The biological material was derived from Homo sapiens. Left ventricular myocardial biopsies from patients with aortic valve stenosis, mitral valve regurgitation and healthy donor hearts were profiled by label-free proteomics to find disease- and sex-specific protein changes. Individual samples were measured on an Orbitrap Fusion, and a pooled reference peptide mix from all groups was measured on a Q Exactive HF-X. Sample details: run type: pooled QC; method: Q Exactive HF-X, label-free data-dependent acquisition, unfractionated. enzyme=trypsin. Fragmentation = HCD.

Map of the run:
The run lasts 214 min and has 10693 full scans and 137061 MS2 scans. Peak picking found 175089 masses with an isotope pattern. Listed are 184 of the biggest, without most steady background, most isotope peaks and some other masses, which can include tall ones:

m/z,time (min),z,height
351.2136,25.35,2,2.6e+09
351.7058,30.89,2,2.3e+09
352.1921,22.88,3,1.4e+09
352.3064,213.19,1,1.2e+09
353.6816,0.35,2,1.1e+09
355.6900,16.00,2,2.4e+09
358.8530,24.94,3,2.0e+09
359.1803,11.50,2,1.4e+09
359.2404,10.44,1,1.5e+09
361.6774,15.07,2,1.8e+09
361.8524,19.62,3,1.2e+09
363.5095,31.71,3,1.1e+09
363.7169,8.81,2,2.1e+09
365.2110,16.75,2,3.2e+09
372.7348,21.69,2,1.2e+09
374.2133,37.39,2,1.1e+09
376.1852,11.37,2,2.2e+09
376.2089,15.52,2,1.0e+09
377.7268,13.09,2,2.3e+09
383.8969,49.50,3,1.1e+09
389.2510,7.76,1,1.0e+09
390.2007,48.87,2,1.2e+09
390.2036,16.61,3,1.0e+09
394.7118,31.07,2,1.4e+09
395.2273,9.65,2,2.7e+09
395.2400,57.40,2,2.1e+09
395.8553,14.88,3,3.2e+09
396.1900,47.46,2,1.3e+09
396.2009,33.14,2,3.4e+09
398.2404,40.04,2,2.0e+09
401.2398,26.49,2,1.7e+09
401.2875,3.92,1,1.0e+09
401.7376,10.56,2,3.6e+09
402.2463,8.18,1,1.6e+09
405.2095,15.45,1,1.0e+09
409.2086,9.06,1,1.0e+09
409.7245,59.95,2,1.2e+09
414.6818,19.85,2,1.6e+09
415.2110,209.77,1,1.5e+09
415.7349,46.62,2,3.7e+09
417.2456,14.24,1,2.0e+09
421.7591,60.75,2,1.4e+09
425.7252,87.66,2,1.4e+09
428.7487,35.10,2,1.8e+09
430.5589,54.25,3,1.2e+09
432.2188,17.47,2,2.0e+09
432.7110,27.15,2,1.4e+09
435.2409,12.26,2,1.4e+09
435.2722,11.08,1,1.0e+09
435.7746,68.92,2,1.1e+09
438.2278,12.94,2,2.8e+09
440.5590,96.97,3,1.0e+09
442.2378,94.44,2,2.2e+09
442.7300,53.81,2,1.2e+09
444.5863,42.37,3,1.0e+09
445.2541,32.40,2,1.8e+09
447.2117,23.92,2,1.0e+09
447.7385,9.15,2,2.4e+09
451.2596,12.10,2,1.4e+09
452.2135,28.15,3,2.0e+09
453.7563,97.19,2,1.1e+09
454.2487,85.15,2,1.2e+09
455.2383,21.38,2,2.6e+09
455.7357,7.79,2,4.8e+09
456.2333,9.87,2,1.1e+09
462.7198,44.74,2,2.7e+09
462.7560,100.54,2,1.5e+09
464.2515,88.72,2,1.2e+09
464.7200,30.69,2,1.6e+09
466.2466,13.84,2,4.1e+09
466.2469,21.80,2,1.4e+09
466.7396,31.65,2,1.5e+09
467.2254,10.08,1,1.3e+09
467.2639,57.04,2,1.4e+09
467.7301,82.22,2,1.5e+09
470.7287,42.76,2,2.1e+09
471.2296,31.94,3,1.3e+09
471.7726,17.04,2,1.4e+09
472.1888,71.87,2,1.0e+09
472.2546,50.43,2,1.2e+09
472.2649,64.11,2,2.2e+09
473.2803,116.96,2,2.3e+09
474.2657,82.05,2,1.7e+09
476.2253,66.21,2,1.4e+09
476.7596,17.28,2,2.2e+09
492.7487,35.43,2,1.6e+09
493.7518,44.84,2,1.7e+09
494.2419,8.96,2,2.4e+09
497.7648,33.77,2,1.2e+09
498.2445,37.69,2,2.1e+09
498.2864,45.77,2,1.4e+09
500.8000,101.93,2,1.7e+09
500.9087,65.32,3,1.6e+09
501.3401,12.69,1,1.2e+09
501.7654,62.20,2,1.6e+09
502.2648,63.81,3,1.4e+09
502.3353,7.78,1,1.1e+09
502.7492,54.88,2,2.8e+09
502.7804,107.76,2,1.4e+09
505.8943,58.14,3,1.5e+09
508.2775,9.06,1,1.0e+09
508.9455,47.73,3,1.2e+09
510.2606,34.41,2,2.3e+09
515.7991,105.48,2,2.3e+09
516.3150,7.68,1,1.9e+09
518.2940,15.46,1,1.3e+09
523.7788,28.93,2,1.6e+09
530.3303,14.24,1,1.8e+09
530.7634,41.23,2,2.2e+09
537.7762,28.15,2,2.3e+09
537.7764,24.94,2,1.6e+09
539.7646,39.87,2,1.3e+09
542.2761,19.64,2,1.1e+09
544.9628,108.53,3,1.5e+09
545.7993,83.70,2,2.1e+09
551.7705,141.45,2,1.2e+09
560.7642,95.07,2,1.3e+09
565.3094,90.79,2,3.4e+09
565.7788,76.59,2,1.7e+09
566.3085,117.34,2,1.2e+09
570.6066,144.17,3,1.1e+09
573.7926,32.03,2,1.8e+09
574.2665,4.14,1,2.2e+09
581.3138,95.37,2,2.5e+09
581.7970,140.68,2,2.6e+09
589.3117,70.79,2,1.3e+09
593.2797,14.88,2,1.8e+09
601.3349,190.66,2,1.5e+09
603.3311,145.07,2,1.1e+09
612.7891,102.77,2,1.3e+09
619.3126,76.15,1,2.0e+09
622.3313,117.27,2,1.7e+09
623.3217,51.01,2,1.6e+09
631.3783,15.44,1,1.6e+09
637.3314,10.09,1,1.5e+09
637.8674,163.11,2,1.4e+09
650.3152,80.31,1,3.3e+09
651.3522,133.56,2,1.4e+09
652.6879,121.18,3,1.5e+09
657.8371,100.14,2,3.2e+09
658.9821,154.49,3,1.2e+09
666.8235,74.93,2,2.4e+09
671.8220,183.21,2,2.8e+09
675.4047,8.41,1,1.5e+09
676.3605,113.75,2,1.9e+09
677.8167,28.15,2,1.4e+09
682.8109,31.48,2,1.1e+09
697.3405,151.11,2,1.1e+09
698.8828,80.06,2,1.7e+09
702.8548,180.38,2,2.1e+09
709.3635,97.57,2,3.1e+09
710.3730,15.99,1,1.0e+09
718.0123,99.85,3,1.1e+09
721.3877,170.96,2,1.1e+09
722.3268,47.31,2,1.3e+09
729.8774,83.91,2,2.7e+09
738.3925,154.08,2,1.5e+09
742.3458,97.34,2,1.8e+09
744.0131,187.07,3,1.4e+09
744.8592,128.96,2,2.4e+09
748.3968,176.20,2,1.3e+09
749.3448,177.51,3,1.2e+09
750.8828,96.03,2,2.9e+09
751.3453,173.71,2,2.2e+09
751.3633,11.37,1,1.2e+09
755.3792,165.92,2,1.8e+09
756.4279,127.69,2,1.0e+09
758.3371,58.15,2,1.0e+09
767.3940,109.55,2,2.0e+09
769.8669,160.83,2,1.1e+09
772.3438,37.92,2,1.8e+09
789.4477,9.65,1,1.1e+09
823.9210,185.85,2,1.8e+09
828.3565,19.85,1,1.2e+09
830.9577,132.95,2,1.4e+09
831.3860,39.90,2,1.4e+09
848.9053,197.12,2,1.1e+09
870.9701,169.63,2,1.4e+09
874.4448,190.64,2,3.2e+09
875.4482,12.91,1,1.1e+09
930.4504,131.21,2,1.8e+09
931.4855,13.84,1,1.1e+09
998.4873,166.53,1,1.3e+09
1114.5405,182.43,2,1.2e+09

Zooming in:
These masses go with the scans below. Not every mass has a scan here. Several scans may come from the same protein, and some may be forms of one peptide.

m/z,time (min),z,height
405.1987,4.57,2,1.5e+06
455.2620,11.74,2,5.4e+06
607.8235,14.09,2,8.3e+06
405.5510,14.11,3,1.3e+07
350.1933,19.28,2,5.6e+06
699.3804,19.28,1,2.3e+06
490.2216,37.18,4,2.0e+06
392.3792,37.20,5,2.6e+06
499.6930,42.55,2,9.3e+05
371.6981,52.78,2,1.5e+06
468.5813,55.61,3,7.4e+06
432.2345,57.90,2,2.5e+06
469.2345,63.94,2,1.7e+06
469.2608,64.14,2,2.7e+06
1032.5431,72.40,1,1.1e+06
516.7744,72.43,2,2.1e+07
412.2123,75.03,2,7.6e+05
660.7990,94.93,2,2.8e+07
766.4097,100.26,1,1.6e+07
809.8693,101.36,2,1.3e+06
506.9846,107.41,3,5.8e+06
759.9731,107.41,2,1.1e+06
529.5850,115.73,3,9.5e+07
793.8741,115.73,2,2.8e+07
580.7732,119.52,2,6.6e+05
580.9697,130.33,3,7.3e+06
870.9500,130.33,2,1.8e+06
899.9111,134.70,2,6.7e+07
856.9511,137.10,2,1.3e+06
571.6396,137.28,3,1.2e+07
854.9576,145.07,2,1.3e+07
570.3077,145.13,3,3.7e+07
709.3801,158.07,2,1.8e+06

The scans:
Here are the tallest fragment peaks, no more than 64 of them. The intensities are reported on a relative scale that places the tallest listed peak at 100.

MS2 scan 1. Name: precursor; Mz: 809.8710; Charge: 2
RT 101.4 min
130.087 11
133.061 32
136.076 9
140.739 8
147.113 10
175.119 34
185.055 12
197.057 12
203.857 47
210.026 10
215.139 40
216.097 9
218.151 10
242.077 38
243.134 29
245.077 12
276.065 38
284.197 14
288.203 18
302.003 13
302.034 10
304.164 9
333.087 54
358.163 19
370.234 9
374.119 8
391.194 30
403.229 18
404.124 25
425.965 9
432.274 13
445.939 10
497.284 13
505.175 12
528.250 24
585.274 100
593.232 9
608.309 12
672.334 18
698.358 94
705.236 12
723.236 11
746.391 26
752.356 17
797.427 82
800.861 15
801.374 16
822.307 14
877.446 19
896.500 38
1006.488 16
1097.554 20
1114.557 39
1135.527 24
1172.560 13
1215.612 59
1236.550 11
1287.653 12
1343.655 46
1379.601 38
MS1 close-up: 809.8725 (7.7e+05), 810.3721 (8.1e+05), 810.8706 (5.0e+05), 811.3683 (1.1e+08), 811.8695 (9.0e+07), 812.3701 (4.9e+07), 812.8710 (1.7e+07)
Top hit: DC(+57.02)GATW(+31.99)VVLGHSER
Match probability: 0.90
From: Triosephosphate isomerase (TPI1, P60174)
Peak identities:
| m/z | ion |
|---|---|
| 585.27 | y(5) |
| 698.36 | y(6) |
| 797.43 | y(7) |
| 1215.61 | y(10) |
| 333.09 | b(3) |
| 1114.56 | y(9) |
| 276.07 | b(2) |
| 896.50 | y(8) |
| 175.12 | y(1) |
| 391.19 | y(3) |
| 404.12 | b(4) |
| 528.25 | y(4) |
| 672.33 | y(12)++ |
| 752.36 | y(13)++ |
| 800.86 | prec-H2O++ |
| 822.31 | b(7) |
| 505.18 | b(5) |
| 705.24 | b(6)-H2O |
| 608.31 | y(10)++ |
| 723.24 | b(6) |
| 304.16 | y(2) |

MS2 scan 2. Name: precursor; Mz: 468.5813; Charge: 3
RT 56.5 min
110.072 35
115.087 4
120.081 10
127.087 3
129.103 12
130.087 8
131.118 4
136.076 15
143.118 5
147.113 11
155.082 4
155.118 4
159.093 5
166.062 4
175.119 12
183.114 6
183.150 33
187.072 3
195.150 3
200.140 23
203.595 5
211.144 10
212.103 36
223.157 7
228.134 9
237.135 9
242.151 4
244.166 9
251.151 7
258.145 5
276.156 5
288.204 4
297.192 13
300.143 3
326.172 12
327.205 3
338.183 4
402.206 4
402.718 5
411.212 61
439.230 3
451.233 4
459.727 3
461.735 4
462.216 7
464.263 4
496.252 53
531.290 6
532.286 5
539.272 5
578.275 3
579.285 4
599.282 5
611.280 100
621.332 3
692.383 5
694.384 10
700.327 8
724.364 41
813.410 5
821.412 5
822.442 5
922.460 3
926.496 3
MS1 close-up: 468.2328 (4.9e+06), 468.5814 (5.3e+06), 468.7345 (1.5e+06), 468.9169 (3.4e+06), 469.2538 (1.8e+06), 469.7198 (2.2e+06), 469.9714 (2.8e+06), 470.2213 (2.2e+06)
Top hit: unassigned
Part of the spectrum fits: GGPLDGTYR, charge 2, m/z 468.23; its peaks: y(1) 175.12, b(3) 212.10, y(2) 338.18, y(3) 439.23, y(4) 496.25, y(5) 611.28, y(6) 724.36, y(7) 821.41

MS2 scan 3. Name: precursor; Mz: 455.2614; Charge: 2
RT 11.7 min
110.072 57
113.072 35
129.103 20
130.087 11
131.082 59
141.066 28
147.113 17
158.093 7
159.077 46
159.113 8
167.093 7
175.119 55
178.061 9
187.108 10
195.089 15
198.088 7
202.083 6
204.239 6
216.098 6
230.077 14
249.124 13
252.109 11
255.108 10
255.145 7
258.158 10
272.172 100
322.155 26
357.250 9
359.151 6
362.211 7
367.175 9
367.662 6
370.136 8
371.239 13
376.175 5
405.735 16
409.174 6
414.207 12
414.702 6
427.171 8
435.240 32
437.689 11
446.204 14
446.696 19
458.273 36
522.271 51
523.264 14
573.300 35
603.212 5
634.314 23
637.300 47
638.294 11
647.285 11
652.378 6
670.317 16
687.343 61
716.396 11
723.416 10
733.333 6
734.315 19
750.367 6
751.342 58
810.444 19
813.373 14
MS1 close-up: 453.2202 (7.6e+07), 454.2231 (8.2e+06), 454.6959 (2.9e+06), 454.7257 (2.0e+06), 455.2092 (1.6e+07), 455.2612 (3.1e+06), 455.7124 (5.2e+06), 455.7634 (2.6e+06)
Top hit: VSAGHTPLK
Match probability: 0.90
From: Trans-2,3-enoyl-CoA reductase-like (TECRL, Q5HYJ1)
Peak identities:
| m/z | ion |
|---|---|
| 110.07 | H immonium |
| 129.10 | y(1)-H2O |
| 810.44 | y(8) |
| 147.11 | y(1) |
| 130.09 | y(1)-NH3 |
| 723.42 | y(7) |
| 187.11 | b(2) |
| 357.25 | y(3) |
| 159.11 | a(2) |
| 362.21 | y(7)++ |
| 652.38 | y(6) |
Looks chimeric with: GTNDSLM(+15.99)R, charge 2, m/z 455.21; its peaks: b(2) 159.08, y(1) 175.12, y(2) 322.16, y(3) 435.24, y(4) 522.27, y(5) 637.30, y(6) 751.34

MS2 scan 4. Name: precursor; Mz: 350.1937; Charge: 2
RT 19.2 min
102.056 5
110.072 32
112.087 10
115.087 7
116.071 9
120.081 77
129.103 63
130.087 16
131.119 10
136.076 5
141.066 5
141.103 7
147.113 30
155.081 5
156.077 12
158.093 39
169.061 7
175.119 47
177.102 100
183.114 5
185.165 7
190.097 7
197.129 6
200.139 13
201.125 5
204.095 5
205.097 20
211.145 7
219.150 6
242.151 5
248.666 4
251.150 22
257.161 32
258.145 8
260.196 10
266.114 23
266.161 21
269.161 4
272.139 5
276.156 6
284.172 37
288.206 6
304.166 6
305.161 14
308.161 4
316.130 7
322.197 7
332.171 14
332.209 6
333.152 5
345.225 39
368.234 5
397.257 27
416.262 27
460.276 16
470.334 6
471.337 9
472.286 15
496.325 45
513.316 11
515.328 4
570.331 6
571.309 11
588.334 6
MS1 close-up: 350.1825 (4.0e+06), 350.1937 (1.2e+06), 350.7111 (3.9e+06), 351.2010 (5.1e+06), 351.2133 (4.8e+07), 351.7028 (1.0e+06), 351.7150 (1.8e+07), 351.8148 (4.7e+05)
Top hit: EGPAGLR
Match probability: 0.99
From: Collagen alpha-3(V) chain (COL5A3, P25940)
Peak identities:
| m/z | ion |
|---|---|
| 175.12 | y(1) |
| 345.23 | y(3) |
| 158.09 | y(1)-NH3 |
| 257.16 | y(5)++ |
| 416.26 | y(4) |
| 266.11 | b(3)-H2O |
| 513.32 | y(5) |
| 112.09 | R-NH3 immonium |
| 169.06 | b(2)-H2O |
| 570.33 | y(6) |
| 288.21 | y(2) |
| 102.06 | a(1) |
| 242.15 | AGL internal |

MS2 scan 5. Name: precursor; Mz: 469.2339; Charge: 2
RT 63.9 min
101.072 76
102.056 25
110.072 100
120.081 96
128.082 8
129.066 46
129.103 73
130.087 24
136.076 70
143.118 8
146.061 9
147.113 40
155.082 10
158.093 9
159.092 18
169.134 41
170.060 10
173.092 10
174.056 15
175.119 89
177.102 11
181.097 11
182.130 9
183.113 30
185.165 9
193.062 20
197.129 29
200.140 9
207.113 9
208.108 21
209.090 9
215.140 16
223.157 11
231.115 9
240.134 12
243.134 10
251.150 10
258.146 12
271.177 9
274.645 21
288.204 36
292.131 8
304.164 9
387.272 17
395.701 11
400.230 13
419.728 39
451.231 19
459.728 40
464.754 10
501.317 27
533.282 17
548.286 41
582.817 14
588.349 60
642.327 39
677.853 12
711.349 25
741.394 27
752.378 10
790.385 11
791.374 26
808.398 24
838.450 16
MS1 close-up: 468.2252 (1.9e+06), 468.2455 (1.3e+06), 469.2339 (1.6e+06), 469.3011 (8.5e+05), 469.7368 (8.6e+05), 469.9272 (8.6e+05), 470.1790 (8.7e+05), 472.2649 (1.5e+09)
Top hit: QPYPFER at M+1
Match probability: 0.99
From: Mitochondrial coenzyme A transporter SLC25A42 (SLC25A42, Q86VD7)
Peak identities:
| m/z | ion |
|---|---|
| 120.08 | F immonium |
| 175.12 | y(1) |
| 101.07 | a(1) |
| 136.08 | Y immonium |
| 548.29 | y(4) |
| 459.73 | prec-H2O++ |
| 791.37 | y(6)-NH3 |
| 711.35 | y(5) |
| 102.06 | E immonium |
| 808.40 | y(6) |
| 208.11 | b(2)-H2O |
| 274.65 | y(4)++ |
| 451.23 | y(3) |
| 395.70 | y(6)-H2O++ |
| 790.39 | y(6)-H2O |
| 209.09 | b(2)-NH3 |
| 158.09 | y(1)-NH3 |
| 304.16 | y(2) |

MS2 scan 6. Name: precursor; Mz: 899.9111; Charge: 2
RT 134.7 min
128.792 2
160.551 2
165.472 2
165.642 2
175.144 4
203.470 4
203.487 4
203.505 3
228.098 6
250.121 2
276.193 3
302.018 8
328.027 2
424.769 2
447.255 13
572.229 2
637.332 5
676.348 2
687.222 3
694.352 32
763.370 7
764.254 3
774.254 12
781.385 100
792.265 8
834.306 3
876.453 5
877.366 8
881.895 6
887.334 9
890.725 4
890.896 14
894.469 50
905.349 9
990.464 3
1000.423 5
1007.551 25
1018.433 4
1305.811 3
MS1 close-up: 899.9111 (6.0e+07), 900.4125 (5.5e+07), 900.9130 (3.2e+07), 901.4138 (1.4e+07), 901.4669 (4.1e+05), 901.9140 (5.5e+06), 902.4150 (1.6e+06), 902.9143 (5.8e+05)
Top hit: unidentified

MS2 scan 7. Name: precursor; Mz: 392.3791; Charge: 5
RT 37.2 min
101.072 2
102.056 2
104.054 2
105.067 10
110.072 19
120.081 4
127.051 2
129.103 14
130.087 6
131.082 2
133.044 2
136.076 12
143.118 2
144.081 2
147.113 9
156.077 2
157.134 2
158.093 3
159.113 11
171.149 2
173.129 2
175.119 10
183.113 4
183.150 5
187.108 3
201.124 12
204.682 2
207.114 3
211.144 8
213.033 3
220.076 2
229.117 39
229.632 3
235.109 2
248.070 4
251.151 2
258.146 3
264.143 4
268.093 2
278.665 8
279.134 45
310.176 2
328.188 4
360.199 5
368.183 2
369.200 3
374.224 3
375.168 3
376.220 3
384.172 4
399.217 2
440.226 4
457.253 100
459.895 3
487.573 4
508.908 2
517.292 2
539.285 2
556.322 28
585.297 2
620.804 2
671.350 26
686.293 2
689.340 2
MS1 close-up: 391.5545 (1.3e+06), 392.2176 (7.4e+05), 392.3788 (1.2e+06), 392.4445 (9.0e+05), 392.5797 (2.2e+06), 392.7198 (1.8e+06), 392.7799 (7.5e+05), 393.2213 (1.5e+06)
Top hit: SC(+57.02)SVM(+15.99)HEALHNHYTQK
Match probability: 0.85
From: Immunoglobulin gamma-1 heavy chain (P0DOX5) (or a close relative)
Peak identities:
| m/z | ion |
|---|---|
| 110.07 | H immonium |
| 129.10 | y(1)-H2O |
| 136.08 | Y immonium |
| 147.11 | y(1) |
| 130.09 | y(1)-NH3 |
| 248.07 | b(2) |
| 376.22 | y(3) |
| 459.90 | y(11)+++ |
| 258.15 | y(2)-NH3 |
| 220.08 | a(2) |
| 508.91 | y(12)+++ |
| 539.29 | y(4) |
| 101.07 | Q immonium |
| 102.06 | E immonium |
| 133.04 | C(cam) immonium |
| 104.05 | M immonium |
| 620.80 | y(10)++ |
| 689.34 | y(11)++ |

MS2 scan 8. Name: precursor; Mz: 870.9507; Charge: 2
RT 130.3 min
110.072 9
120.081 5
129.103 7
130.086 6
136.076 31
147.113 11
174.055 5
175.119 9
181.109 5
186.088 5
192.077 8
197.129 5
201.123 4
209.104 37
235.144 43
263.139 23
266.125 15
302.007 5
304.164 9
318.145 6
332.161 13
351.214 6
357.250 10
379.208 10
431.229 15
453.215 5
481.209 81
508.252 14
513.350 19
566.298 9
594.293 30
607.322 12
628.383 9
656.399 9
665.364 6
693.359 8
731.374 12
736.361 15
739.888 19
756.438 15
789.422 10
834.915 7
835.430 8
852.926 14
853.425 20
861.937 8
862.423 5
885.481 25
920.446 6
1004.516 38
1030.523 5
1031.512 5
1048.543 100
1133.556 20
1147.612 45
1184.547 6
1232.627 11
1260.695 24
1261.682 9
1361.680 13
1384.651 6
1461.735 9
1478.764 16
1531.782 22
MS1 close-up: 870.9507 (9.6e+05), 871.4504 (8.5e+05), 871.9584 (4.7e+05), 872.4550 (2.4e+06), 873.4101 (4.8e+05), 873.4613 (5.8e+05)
Top hit: YVW(+31.99)LVYEQDRPLK
Match probability: 0.90
From: Phosphatidylethanolamine-binding protein 1 (PEBP1, P30086)
Peak identities:
| m/z | ion |
|---|---|
| 1048.54 | y(8) |
| 481.21 | b(3) |
| 1147.61 | y(9) |
| 235.14 | a(2) |
| 136.08 | Y immonium |
| 594.29 | b(4) |
| 885.48 | y(7) |
| 1260.70 | y(10) |
| 263.14 | b(2) |
| 739.89 | y(11)++ |
| 513.35 | y(4) |
| 1478.76 | y(11) |
| 431.23 | VW(+31.99)L internal |
| 756.44 | y(6) |
| 332.16 | W(+31.99)L internal |
| 731.37 | y(11)-NH3++ |
| 147.11 | y(1) |
| 357.25 | y(3) |
| 789.42 | y(12)++ |
| 566.30 | a(4) |
| 304.16 | W(+31.99)L-CO internal |
| 1461.74 | y(11)-NH3 |
| 628.38 | y(5) |
| 693.36 | b(5) |
| 129.10 | y(1)-H2O |
| 130.09 | y(1)-NH3 |
| 1384.65 | b(10) |
| 665.36 | a(5) |
| 318.15 | VW(+31.99) internal |
| 1030.52 | y(8)-H2O |
| 1031.51 | y(8)-NH3 |
| 453.22 | a(3) |

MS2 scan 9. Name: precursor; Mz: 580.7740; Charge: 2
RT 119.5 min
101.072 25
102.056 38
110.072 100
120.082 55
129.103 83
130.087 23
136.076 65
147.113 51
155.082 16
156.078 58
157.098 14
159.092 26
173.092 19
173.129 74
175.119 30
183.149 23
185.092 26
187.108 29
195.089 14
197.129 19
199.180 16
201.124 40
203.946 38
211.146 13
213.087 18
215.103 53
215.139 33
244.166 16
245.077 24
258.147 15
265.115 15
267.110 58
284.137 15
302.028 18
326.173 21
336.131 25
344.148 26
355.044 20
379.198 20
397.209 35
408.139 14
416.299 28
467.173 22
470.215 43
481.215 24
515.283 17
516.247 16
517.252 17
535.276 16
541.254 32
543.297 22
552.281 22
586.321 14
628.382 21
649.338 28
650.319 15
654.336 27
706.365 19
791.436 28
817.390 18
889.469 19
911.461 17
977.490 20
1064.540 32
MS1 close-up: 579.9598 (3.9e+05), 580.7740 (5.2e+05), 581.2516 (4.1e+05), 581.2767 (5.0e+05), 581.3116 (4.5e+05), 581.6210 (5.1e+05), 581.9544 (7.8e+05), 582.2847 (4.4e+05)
Top hit: VDEYLAWQH
Match probability: 0.99
From: Glutathione S-transferase theta-1 (GSTT1, P30711)
Peak identities:
| m/z | ion |
|---|---|
| 110.07 | H immonium |
| 136.08 | Y immonium |
| 156.08 | y(1) |
| 267.11 | y(2)-NH3 |
| 215.10 | b(2) |
| 470.22 | y(3) |
| 102.06 | E immonium |
| 541.25 | y(4) |
| 187.11 | a(2) |
| 654.34 | y(5) |
| 159.09 | W immonium |
| 344.15 | b(3) |
| 101.07 | Q immonium |
| 284.14 | y(2) |
| 408.14 | DEY internal |

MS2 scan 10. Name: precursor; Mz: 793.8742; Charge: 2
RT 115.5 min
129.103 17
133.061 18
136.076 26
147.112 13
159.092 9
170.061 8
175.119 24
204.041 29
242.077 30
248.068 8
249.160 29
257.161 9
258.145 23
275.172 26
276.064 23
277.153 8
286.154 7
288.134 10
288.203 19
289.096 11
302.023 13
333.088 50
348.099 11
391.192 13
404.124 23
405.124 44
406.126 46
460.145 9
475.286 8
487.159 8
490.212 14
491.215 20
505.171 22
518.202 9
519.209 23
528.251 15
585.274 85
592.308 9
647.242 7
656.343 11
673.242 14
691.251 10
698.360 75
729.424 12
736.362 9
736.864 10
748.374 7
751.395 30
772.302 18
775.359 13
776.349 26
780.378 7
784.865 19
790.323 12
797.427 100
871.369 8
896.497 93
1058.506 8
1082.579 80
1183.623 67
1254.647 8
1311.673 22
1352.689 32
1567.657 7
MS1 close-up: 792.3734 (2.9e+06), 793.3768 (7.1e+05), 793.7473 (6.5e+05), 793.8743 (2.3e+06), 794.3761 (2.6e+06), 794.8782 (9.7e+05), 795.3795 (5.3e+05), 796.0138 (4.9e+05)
Against scan 1, the neutral mass is about 31.99 Da lighter. The peaks in common include scan 1's b(5), y(1), y(3), y(4), y(5), y(6), y(7) and y(8). Moved by the same mass, divided by the ion's charge: scan 1's b(6) to 691.25, b(7) to 790.32, y(9) to 1082.58, y(10) to 1183.62, y(10)++ to 592.31.
Top hit: DC(+57.02)GATWVVLGHSER
Match probability: 0.99
From: Triosephosphate isomerase (TPI1, P60174)
Peak identities:
| m/z | ion |
|---|---|
| 797.43 | y(7) |
| 896.50 | y(8) |
| 585.27 | y(5) |
| 1082.58 | y(9) |
| 698.36 | y(6) |
| 1183.62 | y(10) |
| 333.09 | b(3) |
| 175.12 | y(1) |
| 404.12 | b(4) |
| 276.06 | b(2) |
| 1311.67 | y(12) |
| 505.17 | b(5) |
| 784.87 | prec-H2O++ |
| 772.30 | b(7)-H2O |
| 528.25 | y(4) |
| 673.24 | b(6)-H2O |
| 391.19 | y(3) |
| 790.32 | b(7) |
| 289.10 | C(+57.02)GA internal |
| 656.34 | y(12)++ |
| 736.86 | y(13)++ isotope |
| 691.25 | b(6) |
| 288.13 | TW internal |
| 159.09 | W immonium |
| 736.36 | y(13)++ |
| 592.31 | y(10)++ |
| 1254.65 | y(11) |
| 871.37 | b(8)-H2O |
| 487.16 | b(5)-H2O |
| 248.07 | a(2) |
| 286.15 | y(2)-H2O |

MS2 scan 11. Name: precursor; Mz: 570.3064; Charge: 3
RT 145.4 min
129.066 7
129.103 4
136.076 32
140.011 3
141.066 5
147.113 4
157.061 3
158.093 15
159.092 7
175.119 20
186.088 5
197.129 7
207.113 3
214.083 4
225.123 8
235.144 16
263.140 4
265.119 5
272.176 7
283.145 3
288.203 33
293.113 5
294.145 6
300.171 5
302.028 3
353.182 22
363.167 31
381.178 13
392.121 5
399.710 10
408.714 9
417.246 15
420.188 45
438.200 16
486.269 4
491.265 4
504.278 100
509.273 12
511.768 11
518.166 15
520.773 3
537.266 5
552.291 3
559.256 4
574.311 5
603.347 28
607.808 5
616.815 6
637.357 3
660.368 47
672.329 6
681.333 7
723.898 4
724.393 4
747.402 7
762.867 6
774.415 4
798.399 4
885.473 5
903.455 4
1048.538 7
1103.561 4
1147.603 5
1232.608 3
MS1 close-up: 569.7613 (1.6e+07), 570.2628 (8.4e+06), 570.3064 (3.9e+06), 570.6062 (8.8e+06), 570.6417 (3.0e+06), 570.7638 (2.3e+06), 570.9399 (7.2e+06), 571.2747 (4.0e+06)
Compared with scan 8, this peptide measures about 31.99 Da lighter. Recurring here: that scan's b(2), y(1), y(7), y(8) and y(9). Moved by the same mass, divided by the ion's charge: scan 8's y(11)++ to 723.90.
Top hit: YVWLVYEQDRPLK
Match probability: 0.90
From: Phosphatidylethanolamine-binding protein 1 (PEBP1, P30086)
Peak identities:
| m/z | ion |
|---|---|
| 136.08 | Y immonium |
| 235.14 | a(2) |
| 1048.54 | y(8) |
| 159.09 | W immonium |
| 885.47 | y(7) |
| 1147.60 | y(9) |
| 574.31 | y(9)++ |
| 263.14 | b(2) |
| 147.11 | y(1) |
| 129.10 | y(1)-H2O |
| 723.90 | y(11)++ |

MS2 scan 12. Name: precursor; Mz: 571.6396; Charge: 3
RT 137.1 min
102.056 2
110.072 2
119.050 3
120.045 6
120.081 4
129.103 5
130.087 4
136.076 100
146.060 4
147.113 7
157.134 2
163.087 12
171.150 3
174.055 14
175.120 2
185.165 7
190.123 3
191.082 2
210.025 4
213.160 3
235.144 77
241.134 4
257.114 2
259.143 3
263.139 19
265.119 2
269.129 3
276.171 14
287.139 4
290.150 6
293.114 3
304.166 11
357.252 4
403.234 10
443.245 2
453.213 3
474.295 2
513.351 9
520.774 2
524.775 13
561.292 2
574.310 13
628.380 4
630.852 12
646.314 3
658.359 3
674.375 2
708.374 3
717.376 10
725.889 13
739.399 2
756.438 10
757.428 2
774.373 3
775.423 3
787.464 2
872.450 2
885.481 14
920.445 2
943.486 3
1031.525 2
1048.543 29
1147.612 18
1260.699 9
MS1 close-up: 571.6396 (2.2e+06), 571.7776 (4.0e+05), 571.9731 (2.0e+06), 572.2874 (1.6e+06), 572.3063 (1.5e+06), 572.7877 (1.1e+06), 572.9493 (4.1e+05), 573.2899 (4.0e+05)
Relative to scan 11, the neutral mass is about 4.00 Da heavier. The peaks in common include that scan's b(2), y(1), y(7), y(8), y(9) and y(9)++. Shifted by that mass, divided by the ion's charge: scan 11's y(11)++ to 725.89.
Top hit: YVW(+3.99)LVYEQDRPLK
Match probability: 0.90
From: Phosphatidylethanolamine-binding protein 1 (PEBP1, P30086)
Peak identities:
| m/z | ion |
|---|---|
| 136.08 | Y immonium |
| 235.14 | a(2) |
| 1048.54 | y(8) |
| 263.14 | b(2) |
| 1147.61 | y(9) |
| 885.48 | y(7) |
| 276.17 | W(+3.99)L-CO internal |
| 524.78 | y(8)++ |
| 574.31 | y(9)++ |
| 725.89 | y(11)++ |
| 630.85 | y(10)++ |
| 304.17 | W(+3.99)L internal |
| 403.23 | VW(+3.99)L internal |
| 756.44 | y(6) |
| 717.38 | y(11)-NH3++ |
| 513.35 | y(4) |
| 1260.70 | y(10) |
| 147.11 | y(1) |
| 185.17 | LV-CO internal |
| 290.15 | VW(+3.99) internal |
| 129.10 | y(1)-H2O |
| 130.09 | y(1)-NH3 |
| 357.25 | y(3) |
| 628.38 | y(5) |
| 775.42 | y(12)++ |
| 213.16 | LV internal |
| 453.21 | b(3) |
| 293.11 | YE internal |
| 443.25 | y(7)++ |
| 265.12 | YE-CO internal |
| 102.06 | E immonium |
| 1031.53 | y(8)-NH3 |

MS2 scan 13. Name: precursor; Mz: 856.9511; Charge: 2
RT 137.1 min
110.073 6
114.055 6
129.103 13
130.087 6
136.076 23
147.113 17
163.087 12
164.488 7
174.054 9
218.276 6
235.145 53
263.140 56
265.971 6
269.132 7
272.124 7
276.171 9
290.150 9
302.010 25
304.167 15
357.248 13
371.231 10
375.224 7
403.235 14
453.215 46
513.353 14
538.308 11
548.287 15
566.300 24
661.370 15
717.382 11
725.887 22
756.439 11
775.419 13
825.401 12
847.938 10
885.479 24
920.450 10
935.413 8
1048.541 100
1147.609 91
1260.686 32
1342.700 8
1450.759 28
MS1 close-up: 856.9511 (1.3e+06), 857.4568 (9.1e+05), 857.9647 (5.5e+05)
The same neutral mass as scan 12, in a different charge state and at about the same time. Shared peaks include that scan's y(4), y(6), y(7), y(8), y(9), y(10), y(11)++ and y(12)++.
Top hit: YVW(+3.99)LVYEQDRPLK
Match probability: 0.90
From: Phosphatidylethanolamine-binding protein 1 (PEBP1, P30086)
Peak identities:
| m/z | ion |
|---|---|
| 1048.54 | y(8) |
| 1147.61 | y(9) |
| 263.14 | b(2) |
| 235.15 | a(2) |
| 453.22 | b(3) |
| 1260.69 | y(10) |
| 1450.76 | y(11) |
| 885.48 | y(7) |
| 566.30 | b(4) |
| 136.08 | Y immonium |
| 725.89 | y(11)++ |
| 147.11 | y(1) |
| 304.17 | W(+3.99)L internal |
| 548.29 | b(4)-H2O |
| 513.35 | y(4) |
| 403.24 | VW(+3.99)L internal |
| 357.25 | y(3) |
| 129.10 | y(1)-H2O |
| 775.42 | y(12)++ |
| 717.38 | y(11)-NH3++ |
| 756.44 | y(6) |
| 847.94 | prec-H2O++ |
| 290.15 | VW(+3.99) internal |
| 276.17 | W(+3.99)L-CO internal |
| 130.09 | y(1)-NH3 |

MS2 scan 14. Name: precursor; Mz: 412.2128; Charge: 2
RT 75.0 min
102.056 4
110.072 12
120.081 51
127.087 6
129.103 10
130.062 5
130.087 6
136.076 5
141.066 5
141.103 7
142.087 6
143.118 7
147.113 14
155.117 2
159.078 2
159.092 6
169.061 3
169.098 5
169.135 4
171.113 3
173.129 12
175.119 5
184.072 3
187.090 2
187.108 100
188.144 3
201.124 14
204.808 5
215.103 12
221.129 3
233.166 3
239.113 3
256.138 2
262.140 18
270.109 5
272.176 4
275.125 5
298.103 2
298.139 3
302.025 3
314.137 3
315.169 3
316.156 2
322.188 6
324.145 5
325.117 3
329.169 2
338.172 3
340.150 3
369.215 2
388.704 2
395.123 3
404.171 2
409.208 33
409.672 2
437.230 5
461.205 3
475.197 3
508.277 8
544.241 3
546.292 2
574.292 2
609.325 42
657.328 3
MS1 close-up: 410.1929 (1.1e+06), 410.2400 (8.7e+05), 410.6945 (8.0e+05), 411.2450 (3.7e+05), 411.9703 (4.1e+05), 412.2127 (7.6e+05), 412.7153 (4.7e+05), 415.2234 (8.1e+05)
Top hit: DVTVFDK
Match probability: 0.98
From: Isoform 3 of Malate dehydrogenase, cytoplasmic (MDH1, P40925-3)
Peak identities:
| m/z | ion |
|---|---|
| 187.11 | a(2) |
| 120.08 | F immonium |
| 609.33 | y(5) |
| 409.21 | y(3) |
| 262.14 | y(2) |
| 201.12 | VT internal |
| 147.11 | y(1) |
| 173.13 | VT-CO internal |
| 215.10 | b(2) |
| 129.10 | y(1)-H2O |
| 508.28 | y(4) |
| 130.09 | y(1)-NH3 |
| 298.14 | b(3)-H2O |

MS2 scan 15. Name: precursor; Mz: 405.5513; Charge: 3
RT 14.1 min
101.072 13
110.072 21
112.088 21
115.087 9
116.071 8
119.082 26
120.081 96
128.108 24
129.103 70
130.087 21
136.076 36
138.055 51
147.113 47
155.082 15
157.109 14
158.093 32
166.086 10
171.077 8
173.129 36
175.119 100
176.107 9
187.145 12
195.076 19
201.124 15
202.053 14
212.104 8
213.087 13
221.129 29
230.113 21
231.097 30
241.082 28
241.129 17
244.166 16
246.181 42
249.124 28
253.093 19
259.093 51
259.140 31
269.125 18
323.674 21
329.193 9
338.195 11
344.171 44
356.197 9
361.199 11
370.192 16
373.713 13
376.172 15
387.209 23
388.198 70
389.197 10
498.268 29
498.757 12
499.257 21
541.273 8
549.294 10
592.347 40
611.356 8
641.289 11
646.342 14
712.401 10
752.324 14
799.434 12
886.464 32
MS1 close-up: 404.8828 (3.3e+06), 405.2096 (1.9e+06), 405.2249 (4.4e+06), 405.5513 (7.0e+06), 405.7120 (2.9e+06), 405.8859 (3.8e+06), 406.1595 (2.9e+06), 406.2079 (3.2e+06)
Top hit: VTQSSTIHDVK
Match probability: 0.99
From: Trans-2,3-enoyl-CoA reductase-like (TECRL, Q5HYJ1)
Peak identities:
| m/z | ion |
|---|---|
| 129.10 | y(1)-H2O |
| 147.11 | y(1) |
| 246.18 | y(2) |
| 173.13 | a(2) |
| 886.46 | y(8) |
| 498.27 | y(4) |
| 130.09 | y(1)-NH3 |
| 110.07 | H immonium |
| 499.26 | y(9)-NH3++ |
| 201.12 | b(2) |
| 101.07 | Q immonium |
| 498.76 | y(9)-H2O++ |
| 799.43 | y(7) |
| 712.40 | y(6) |
| 611.36 | y(5) |

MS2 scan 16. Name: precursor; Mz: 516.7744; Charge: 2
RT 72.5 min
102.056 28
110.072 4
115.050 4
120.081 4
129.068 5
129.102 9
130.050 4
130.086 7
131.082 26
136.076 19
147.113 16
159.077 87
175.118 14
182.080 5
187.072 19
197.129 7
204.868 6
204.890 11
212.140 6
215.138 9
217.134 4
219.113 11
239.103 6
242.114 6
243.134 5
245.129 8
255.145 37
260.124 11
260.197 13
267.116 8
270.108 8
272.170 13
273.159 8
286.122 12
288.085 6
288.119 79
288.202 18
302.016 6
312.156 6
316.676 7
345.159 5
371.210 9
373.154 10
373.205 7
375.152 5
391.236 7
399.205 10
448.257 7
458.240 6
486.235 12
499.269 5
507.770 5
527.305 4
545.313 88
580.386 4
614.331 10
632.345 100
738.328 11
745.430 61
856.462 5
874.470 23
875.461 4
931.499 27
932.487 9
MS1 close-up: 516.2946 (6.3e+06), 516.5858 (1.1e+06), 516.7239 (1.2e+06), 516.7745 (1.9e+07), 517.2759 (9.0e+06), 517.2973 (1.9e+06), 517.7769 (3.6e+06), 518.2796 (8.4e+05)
Top hit: TGEISPGMIK
Match probability: 0.99
From: Triosephosphate isomerase (TPI1, P60174)
Peak identities:
| m/z | ion |
|---|---|
| 632.35 | y(6) |
| 545.31 | y(5) |
| 159.08 | b(2) |
| 288.12 | b(3) |
| 745.43 | y(7) |
| 102.06 | E immonium |
| 931.50 | y(9) |
| 131.08 | a(2) |
| 874.47 | y(8) |
| 187.07 | GE internal |
| 147.11 | y(1) |
| 260.20 | y(2) |
| 286.12 | PGM internal |
| 260.12 | a(3) |
| 614.33 | y(6)-H2O |
| 399.21 | PGMI internal |
| 373.15 | SPGM internal |
| 215.14 | EI-CO internal |
| 129.10 | y(1)-H2O |
| 270.11 | b(3)-H2O |
| 273.16 | y(5)++ |
| 448.26 | y(4) |
| 391.24 | y(3) |
| 316.68 | y(6)++ |
| 130.09 | y(1)-NH3 |
| 242.11 | SPG internal |
| 243.13 | EI internal |
| 507.77 | prec-H2O++ |
| 856.46 | y(8)-H2O |

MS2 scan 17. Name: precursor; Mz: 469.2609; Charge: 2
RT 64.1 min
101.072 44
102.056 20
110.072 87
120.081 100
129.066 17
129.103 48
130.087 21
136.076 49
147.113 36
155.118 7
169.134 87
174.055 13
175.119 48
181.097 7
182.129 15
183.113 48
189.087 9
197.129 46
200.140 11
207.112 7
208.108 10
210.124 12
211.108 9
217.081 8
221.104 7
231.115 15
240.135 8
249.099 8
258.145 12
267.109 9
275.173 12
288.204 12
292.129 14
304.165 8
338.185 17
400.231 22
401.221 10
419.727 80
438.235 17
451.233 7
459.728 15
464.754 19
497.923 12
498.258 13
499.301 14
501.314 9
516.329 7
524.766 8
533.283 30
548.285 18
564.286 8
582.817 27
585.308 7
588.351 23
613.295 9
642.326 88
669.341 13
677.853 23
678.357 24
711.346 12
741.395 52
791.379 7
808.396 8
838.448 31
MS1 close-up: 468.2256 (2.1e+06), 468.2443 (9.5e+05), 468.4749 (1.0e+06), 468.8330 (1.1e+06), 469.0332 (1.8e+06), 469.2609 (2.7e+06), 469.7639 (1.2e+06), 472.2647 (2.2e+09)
Top hit: VPVGFYQK
Match probability: 0.99
From: Phosphorylase b kinase regulatory subunit alpha, skeletal muscle isoform (PHKA1, P46020)
Peak identities:
| m/z | ion |
|---|---|
| 120.08 | F immonium |
| 642.33 | y(5) |
| 169.13 | a(2) |
| 419.73 | y(7)++ |
| 741.40 | y(6) |
| 136.08 | Y immonium |
| 129.10 | y(1)-H2O |
| 197.13 | b(2) |
| 101.07 | Q immonium |
| 147.11 | y(1) |
| 838.45 | y(7) |
| 130.09 | y(1)-NH3 |
| 438.24 | y(3) |
| 292.13 | YQ internal |
| 275.17 | y(2) |
| 258.15 | y(2)-NH3 |
| 401.22 | PVGF internal |
| 304.17 | VGF internal |
| 564.29 | PVGFY internal |
| 585.31 | y(4) |

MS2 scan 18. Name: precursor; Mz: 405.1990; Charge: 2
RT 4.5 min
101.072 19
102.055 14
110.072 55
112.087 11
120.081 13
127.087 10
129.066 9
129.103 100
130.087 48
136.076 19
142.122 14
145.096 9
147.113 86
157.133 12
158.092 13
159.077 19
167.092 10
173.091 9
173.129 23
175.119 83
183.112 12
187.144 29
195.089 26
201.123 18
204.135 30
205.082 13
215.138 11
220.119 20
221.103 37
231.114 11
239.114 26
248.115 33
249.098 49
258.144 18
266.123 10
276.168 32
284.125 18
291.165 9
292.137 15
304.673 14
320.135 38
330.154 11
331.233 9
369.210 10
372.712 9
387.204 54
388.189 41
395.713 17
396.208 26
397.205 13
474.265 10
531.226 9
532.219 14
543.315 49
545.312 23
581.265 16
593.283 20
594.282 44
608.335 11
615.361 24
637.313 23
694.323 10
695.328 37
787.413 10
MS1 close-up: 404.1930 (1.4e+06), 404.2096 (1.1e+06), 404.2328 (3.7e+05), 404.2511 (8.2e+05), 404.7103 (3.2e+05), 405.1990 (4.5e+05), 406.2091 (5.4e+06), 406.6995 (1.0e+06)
Top hit: ATGNYAGR
Match probability: 0.75
From: DDB1- and CUL4-associated factor 6 (DCAF6, Q58WW2), if the peptide is right
Peak identities:
| m/z | ion |
|---|---|
| 175.12 | y(1) |
| 637.31 | y(6) |
| 136.08 | Y immonium |
| 158.09 | y(1)-NH3 |
| 112.09 | R-NH3 immonium |
| 145.10 | a(2) |
| 173.09 | b(2) |

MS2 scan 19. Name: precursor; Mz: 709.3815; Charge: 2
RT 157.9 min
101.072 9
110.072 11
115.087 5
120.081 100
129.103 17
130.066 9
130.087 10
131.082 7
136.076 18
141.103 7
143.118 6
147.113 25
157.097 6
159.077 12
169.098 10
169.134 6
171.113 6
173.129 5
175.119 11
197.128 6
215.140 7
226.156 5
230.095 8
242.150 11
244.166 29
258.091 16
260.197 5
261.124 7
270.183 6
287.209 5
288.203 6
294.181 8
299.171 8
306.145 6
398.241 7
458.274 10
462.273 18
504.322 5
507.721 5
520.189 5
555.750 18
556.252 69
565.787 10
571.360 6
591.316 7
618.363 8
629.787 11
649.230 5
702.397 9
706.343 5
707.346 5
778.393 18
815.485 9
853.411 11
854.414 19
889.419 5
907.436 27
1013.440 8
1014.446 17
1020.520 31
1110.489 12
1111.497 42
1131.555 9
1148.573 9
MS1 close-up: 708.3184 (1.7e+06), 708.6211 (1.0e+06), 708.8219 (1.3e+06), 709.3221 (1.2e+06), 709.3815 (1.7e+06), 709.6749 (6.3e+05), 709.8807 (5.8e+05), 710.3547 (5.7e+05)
Top hit: VGLQLEC(+57.02)GGPFLK
Match probability: 0.99
From: Trans-2,3-enoyl-CoA reductase-like (TECRL, Q5HYJ1)
Peak identities:
| m/z | ion |
|---|---|
| 120.08 | F immonium |
| 1020.52 | y(9) |
| 907.44 | y(8) |
| 147.11 | y(1) |
| 778.39 | y(7) |
| 129.10 | a(2) |
| 130.09 | y(1)-NH3 |
| 565.79 | y(10)-H2O++ |
| 101.07 | Q immonium |
| 1131.56 | y(10)-NH3 |
| 1148.57 | y(10) |
| 299.17 | GLQ internal |
| 618.36 | y(6) |
| 398.24 | b(4) |
| 157.10 | b(2) |
| 270.18 | b(3) |
| 504.32 | y(4) |
| 889.42 | y(8)-H2O |
| 260.20 | y(2) |
Looks chimeric with: SAFPC(+57.02)FDEPAFK, charge 2, m/z 708.32; its peaks: b(2) 159.08, y(2) 294.18, b(3) 306.15, y(4) 462.27, y(5) 591.32, y(6) 706.34, y(7) 853.41, y(8) 1013.44, y(9) 1110.49

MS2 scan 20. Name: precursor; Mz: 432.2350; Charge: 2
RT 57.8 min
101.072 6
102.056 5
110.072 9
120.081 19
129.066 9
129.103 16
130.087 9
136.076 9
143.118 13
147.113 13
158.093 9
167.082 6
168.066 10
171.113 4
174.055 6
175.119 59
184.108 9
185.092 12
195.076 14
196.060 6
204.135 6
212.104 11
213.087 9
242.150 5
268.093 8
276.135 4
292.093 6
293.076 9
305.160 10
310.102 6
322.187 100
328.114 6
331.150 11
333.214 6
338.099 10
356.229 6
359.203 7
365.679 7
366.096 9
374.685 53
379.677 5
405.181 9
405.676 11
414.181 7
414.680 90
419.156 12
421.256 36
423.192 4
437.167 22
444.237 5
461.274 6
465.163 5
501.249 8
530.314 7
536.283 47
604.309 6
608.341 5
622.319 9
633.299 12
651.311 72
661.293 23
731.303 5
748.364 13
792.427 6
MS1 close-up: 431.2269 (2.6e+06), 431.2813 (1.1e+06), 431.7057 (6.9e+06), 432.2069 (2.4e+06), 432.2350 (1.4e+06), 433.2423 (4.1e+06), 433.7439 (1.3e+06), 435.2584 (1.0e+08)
Top hit: QISTWTK
Match probability: 0.60
Peak identities:
| m/z | ion |
|---|---|
| 129.10 | y(1)-H2O |
| 147.11 | y(1) |
| 622.32 | y(5) |
| 130.09 | y(1)-NH3 |
| 359.20 | y(6)-H2O++ |
| 101.07 | a(1) |
| 604.31 | y(5)-H2O |
| 242.15 | b(2) |

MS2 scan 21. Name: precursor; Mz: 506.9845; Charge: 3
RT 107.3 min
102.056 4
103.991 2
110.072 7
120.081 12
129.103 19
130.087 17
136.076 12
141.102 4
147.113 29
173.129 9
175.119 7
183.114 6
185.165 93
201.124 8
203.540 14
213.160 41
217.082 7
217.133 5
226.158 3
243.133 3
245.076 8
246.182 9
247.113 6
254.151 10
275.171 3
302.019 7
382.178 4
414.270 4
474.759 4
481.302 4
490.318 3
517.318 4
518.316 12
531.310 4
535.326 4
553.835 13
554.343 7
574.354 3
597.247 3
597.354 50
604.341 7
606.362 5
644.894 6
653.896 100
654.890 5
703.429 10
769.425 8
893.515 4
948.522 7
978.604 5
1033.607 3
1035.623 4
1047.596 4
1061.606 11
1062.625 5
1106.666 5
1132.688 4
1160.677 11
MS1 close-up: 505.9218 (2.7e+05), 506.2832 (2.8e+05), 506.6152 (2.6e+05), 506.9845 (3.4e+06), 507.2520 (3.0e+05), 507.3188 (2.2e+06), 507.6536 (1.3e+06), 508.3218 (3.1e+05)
Top hit: LVLSAGPLRPTPAVK
Match probability: 0.99
From: Trans-2,3-enoyl-CoA reductase-like (TECRL, Q5HYJ1)
Peak identities:
| m/z | ion |
|---|---|
| 653.90 | y(13)++ |
| 185.17 | a(2) |
| 597.35 | y(12)++ |
| 213.16 | b(2) |
| 147.11 | y(1) |
| 129.10 | y(1)-H2O |
| 130.09 | y(1)-NH3 |
| 553.84 | y(11)++ |
| 518.32 | y(10)++ |
| 703.43 | y(14)++ |
| 246.18 | y(2) |
| 173.13 | LS-CO internal |
| 201.12 | LS internal |
| 644.89 | y(13)-H2O++ |
| 183.11 | LS-H2O internal |
| 978.60 | y(9) |
| 1106.67 | y(11) |
| 481.30 | y(9)-NH3++ |
| 414.27 | y(4) |
| 1035.62 | y(10) |

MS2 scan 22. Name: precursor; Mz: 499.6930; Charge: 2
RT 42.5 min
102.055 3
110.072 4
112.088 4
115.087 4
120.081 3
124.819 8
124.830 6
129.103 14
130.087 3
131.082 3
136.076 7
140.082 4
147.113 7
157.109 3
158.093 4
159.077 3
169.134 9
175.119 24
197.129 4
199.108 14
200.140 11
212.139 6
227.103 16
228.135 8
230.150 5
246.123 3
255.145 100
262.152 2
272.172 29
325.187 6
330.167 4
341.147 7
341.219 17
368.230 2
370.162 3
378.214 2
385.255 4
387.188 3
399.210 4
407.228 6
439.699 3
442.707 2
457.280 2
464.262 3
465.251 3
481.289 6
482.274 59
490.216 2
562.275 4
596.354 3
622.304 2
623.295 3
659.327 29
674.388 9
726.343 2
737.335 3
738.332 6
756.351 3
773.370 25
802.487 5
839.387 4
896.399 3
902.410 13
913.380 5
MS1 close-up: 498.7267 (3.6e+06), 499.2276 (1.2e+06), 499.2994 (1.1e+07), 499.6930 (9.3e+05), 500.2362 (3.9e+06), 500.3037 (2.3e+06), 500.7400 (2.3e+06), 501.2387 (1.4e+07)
Top hit: unassigned

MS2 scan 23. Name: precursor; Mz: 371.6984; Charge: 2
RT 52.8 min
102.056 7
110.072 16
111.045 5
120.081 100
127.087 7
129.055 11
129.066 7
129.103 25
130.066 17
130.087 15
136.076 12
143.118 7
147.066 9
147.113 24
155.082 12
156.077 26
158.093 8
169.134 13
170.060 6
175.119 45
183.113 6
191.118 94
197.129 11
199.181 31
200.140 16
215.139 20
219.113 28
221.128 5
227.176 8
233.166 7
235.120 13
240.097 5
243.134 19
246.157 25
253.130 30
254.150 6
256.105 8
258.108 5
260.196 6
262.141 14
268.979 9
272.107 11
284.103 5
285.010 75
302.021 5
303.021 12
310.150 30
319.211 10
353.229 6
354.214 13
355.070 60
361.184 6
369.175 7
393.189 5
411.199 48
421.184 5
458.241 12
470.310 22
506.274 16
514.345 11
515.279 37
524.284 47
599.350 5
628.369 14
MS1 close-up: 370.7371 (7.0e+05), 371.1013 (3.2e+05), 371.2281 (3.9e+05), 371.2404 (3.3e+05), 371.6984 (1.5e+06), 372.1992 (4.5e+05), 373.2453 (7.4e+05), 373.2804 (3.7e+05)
Top hit: AFLTGPH
Match probability: 0.98
From: Glutathione S-transferase theta-1 (GSTT1, P30711)
Peak identities:
| m/z | ion |
|---|---|
| 120.08 | F immonium |
| 191.12 | a(2) |
| 411.20 | y(4) |
| 524.28 | y(5) |
| 310.15 | y(3) |
| 253.13 | y(2) |
| 219.11 | b(2) |
| 156.08 | y(1) |
| 110.07 | H immonium |
| 506.27 | y(5)-H2O |
| 235.12 | y(2)-H2O |
| 393.19 | y(4)-H2O |

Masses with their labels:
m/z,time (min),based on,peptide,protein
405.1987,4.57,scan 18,ATGNYAGR (uncertain),"DCAF6, if the peptide is right"
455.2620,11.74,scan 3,VSAGHTPLK,TECRL
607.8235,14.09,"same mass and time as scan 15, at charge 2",VTQSSTIHDVK,TECRL
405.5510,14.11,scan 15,VTQSSTIHDVK,TECRL
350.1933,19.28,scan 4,EGPAGLR,COL5A3
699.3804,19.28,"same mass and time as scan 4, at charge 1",EGPAGLR,COL5A3
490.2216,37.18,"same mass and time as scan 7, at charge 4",SC(+57.02)SVM(+15.99)HEALHNHYTQK,Immunoglobulin gamma-1 heavy chain (P0DOX5) (or a close relative)
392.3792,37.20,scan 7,SC(+57.02)SVM(+15.99)HEALHNHYTQK,Immunoglobulin gamma-1 heavy chain (P0DOX5) (or a close relative)
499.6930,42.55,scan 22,not assigned,-
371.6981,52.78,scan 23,AFLTGPH,GSTT1
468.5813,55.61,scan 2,not assigned,-
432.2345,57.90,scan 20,QISTWTK (uncertain),-
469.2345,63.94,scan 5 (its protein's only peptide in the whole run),QPYPFER at M+1,SLC25A42 (rests on one peptide)
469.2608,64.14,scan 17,VPVGFYQK,PHKA1
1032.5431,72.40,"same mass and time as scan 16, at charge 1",TGEISPGMIK,TPI1
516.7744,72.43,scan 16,TGEISPGMIK,TPI1
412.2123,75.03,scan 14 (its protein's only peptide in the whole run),DVTVFDK,MDH1 (rests on one peptide)
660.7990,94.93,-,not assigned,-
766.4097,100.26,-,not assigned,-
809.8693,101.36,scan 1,DC(+57.02)GATW(+31.99)VVLGHSER,TPI1
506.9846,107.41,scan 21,LVLSAGPLRPTPAVK,TECRL
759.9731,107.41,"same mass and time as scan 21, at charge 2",LVLSAGPLRPTPAVK,TECRL
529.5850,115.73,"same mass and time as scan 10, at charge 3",DC(+57.02)GATWVVLGHSER,TPI1
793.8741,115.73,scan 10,DC(+57.02)GATWVVLGHSER,TPI1
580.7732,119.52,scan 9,VDEYLAWQH,GSTT1
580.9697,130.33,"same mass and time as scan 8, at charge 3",YVW(+31.99)LVYEQDRPLK,PEBP1
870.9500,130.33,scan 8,YVW(+31.99)LVYEQDRPLK,PEBP1
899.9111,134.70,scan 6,not assigned,-
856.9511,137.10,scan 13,YVW(+3.99)LVYEQDRPLK,PEBP1
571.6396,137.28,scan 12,YVW(+3.99)LVYEQDRPLK,PEBP1
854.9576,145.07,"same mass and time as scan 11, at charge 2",YVWLVYEQDRPLK,PEBP1
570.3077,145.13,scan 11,YVWLVYEQDRPLK,PEBP1
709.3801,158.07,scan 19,VGLQLEC(+57.02)GGPFLK,TECRL

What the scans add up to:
- Scans 1, 10 and 16: 2 peptides of Triosephosphate isomerase (TPI1, P60174). These scans cover residues 76-99 of its 249 residues.
- Scans 3, 15, 19 and 21: 4 peptides of Trans-2,3-enoyl-CoA reductase-like (TECRL, Q5HYJ1). These scans cover residues 39-53, 79-89, 104-116 and 207-215 of its 363 residues.
- Scans 9 and 23: 2 peptides of Glutathione S-transferase theta-1 (GSTT1, P30711). These scans cover residues 95-103 and 156-162 of its 240 residues.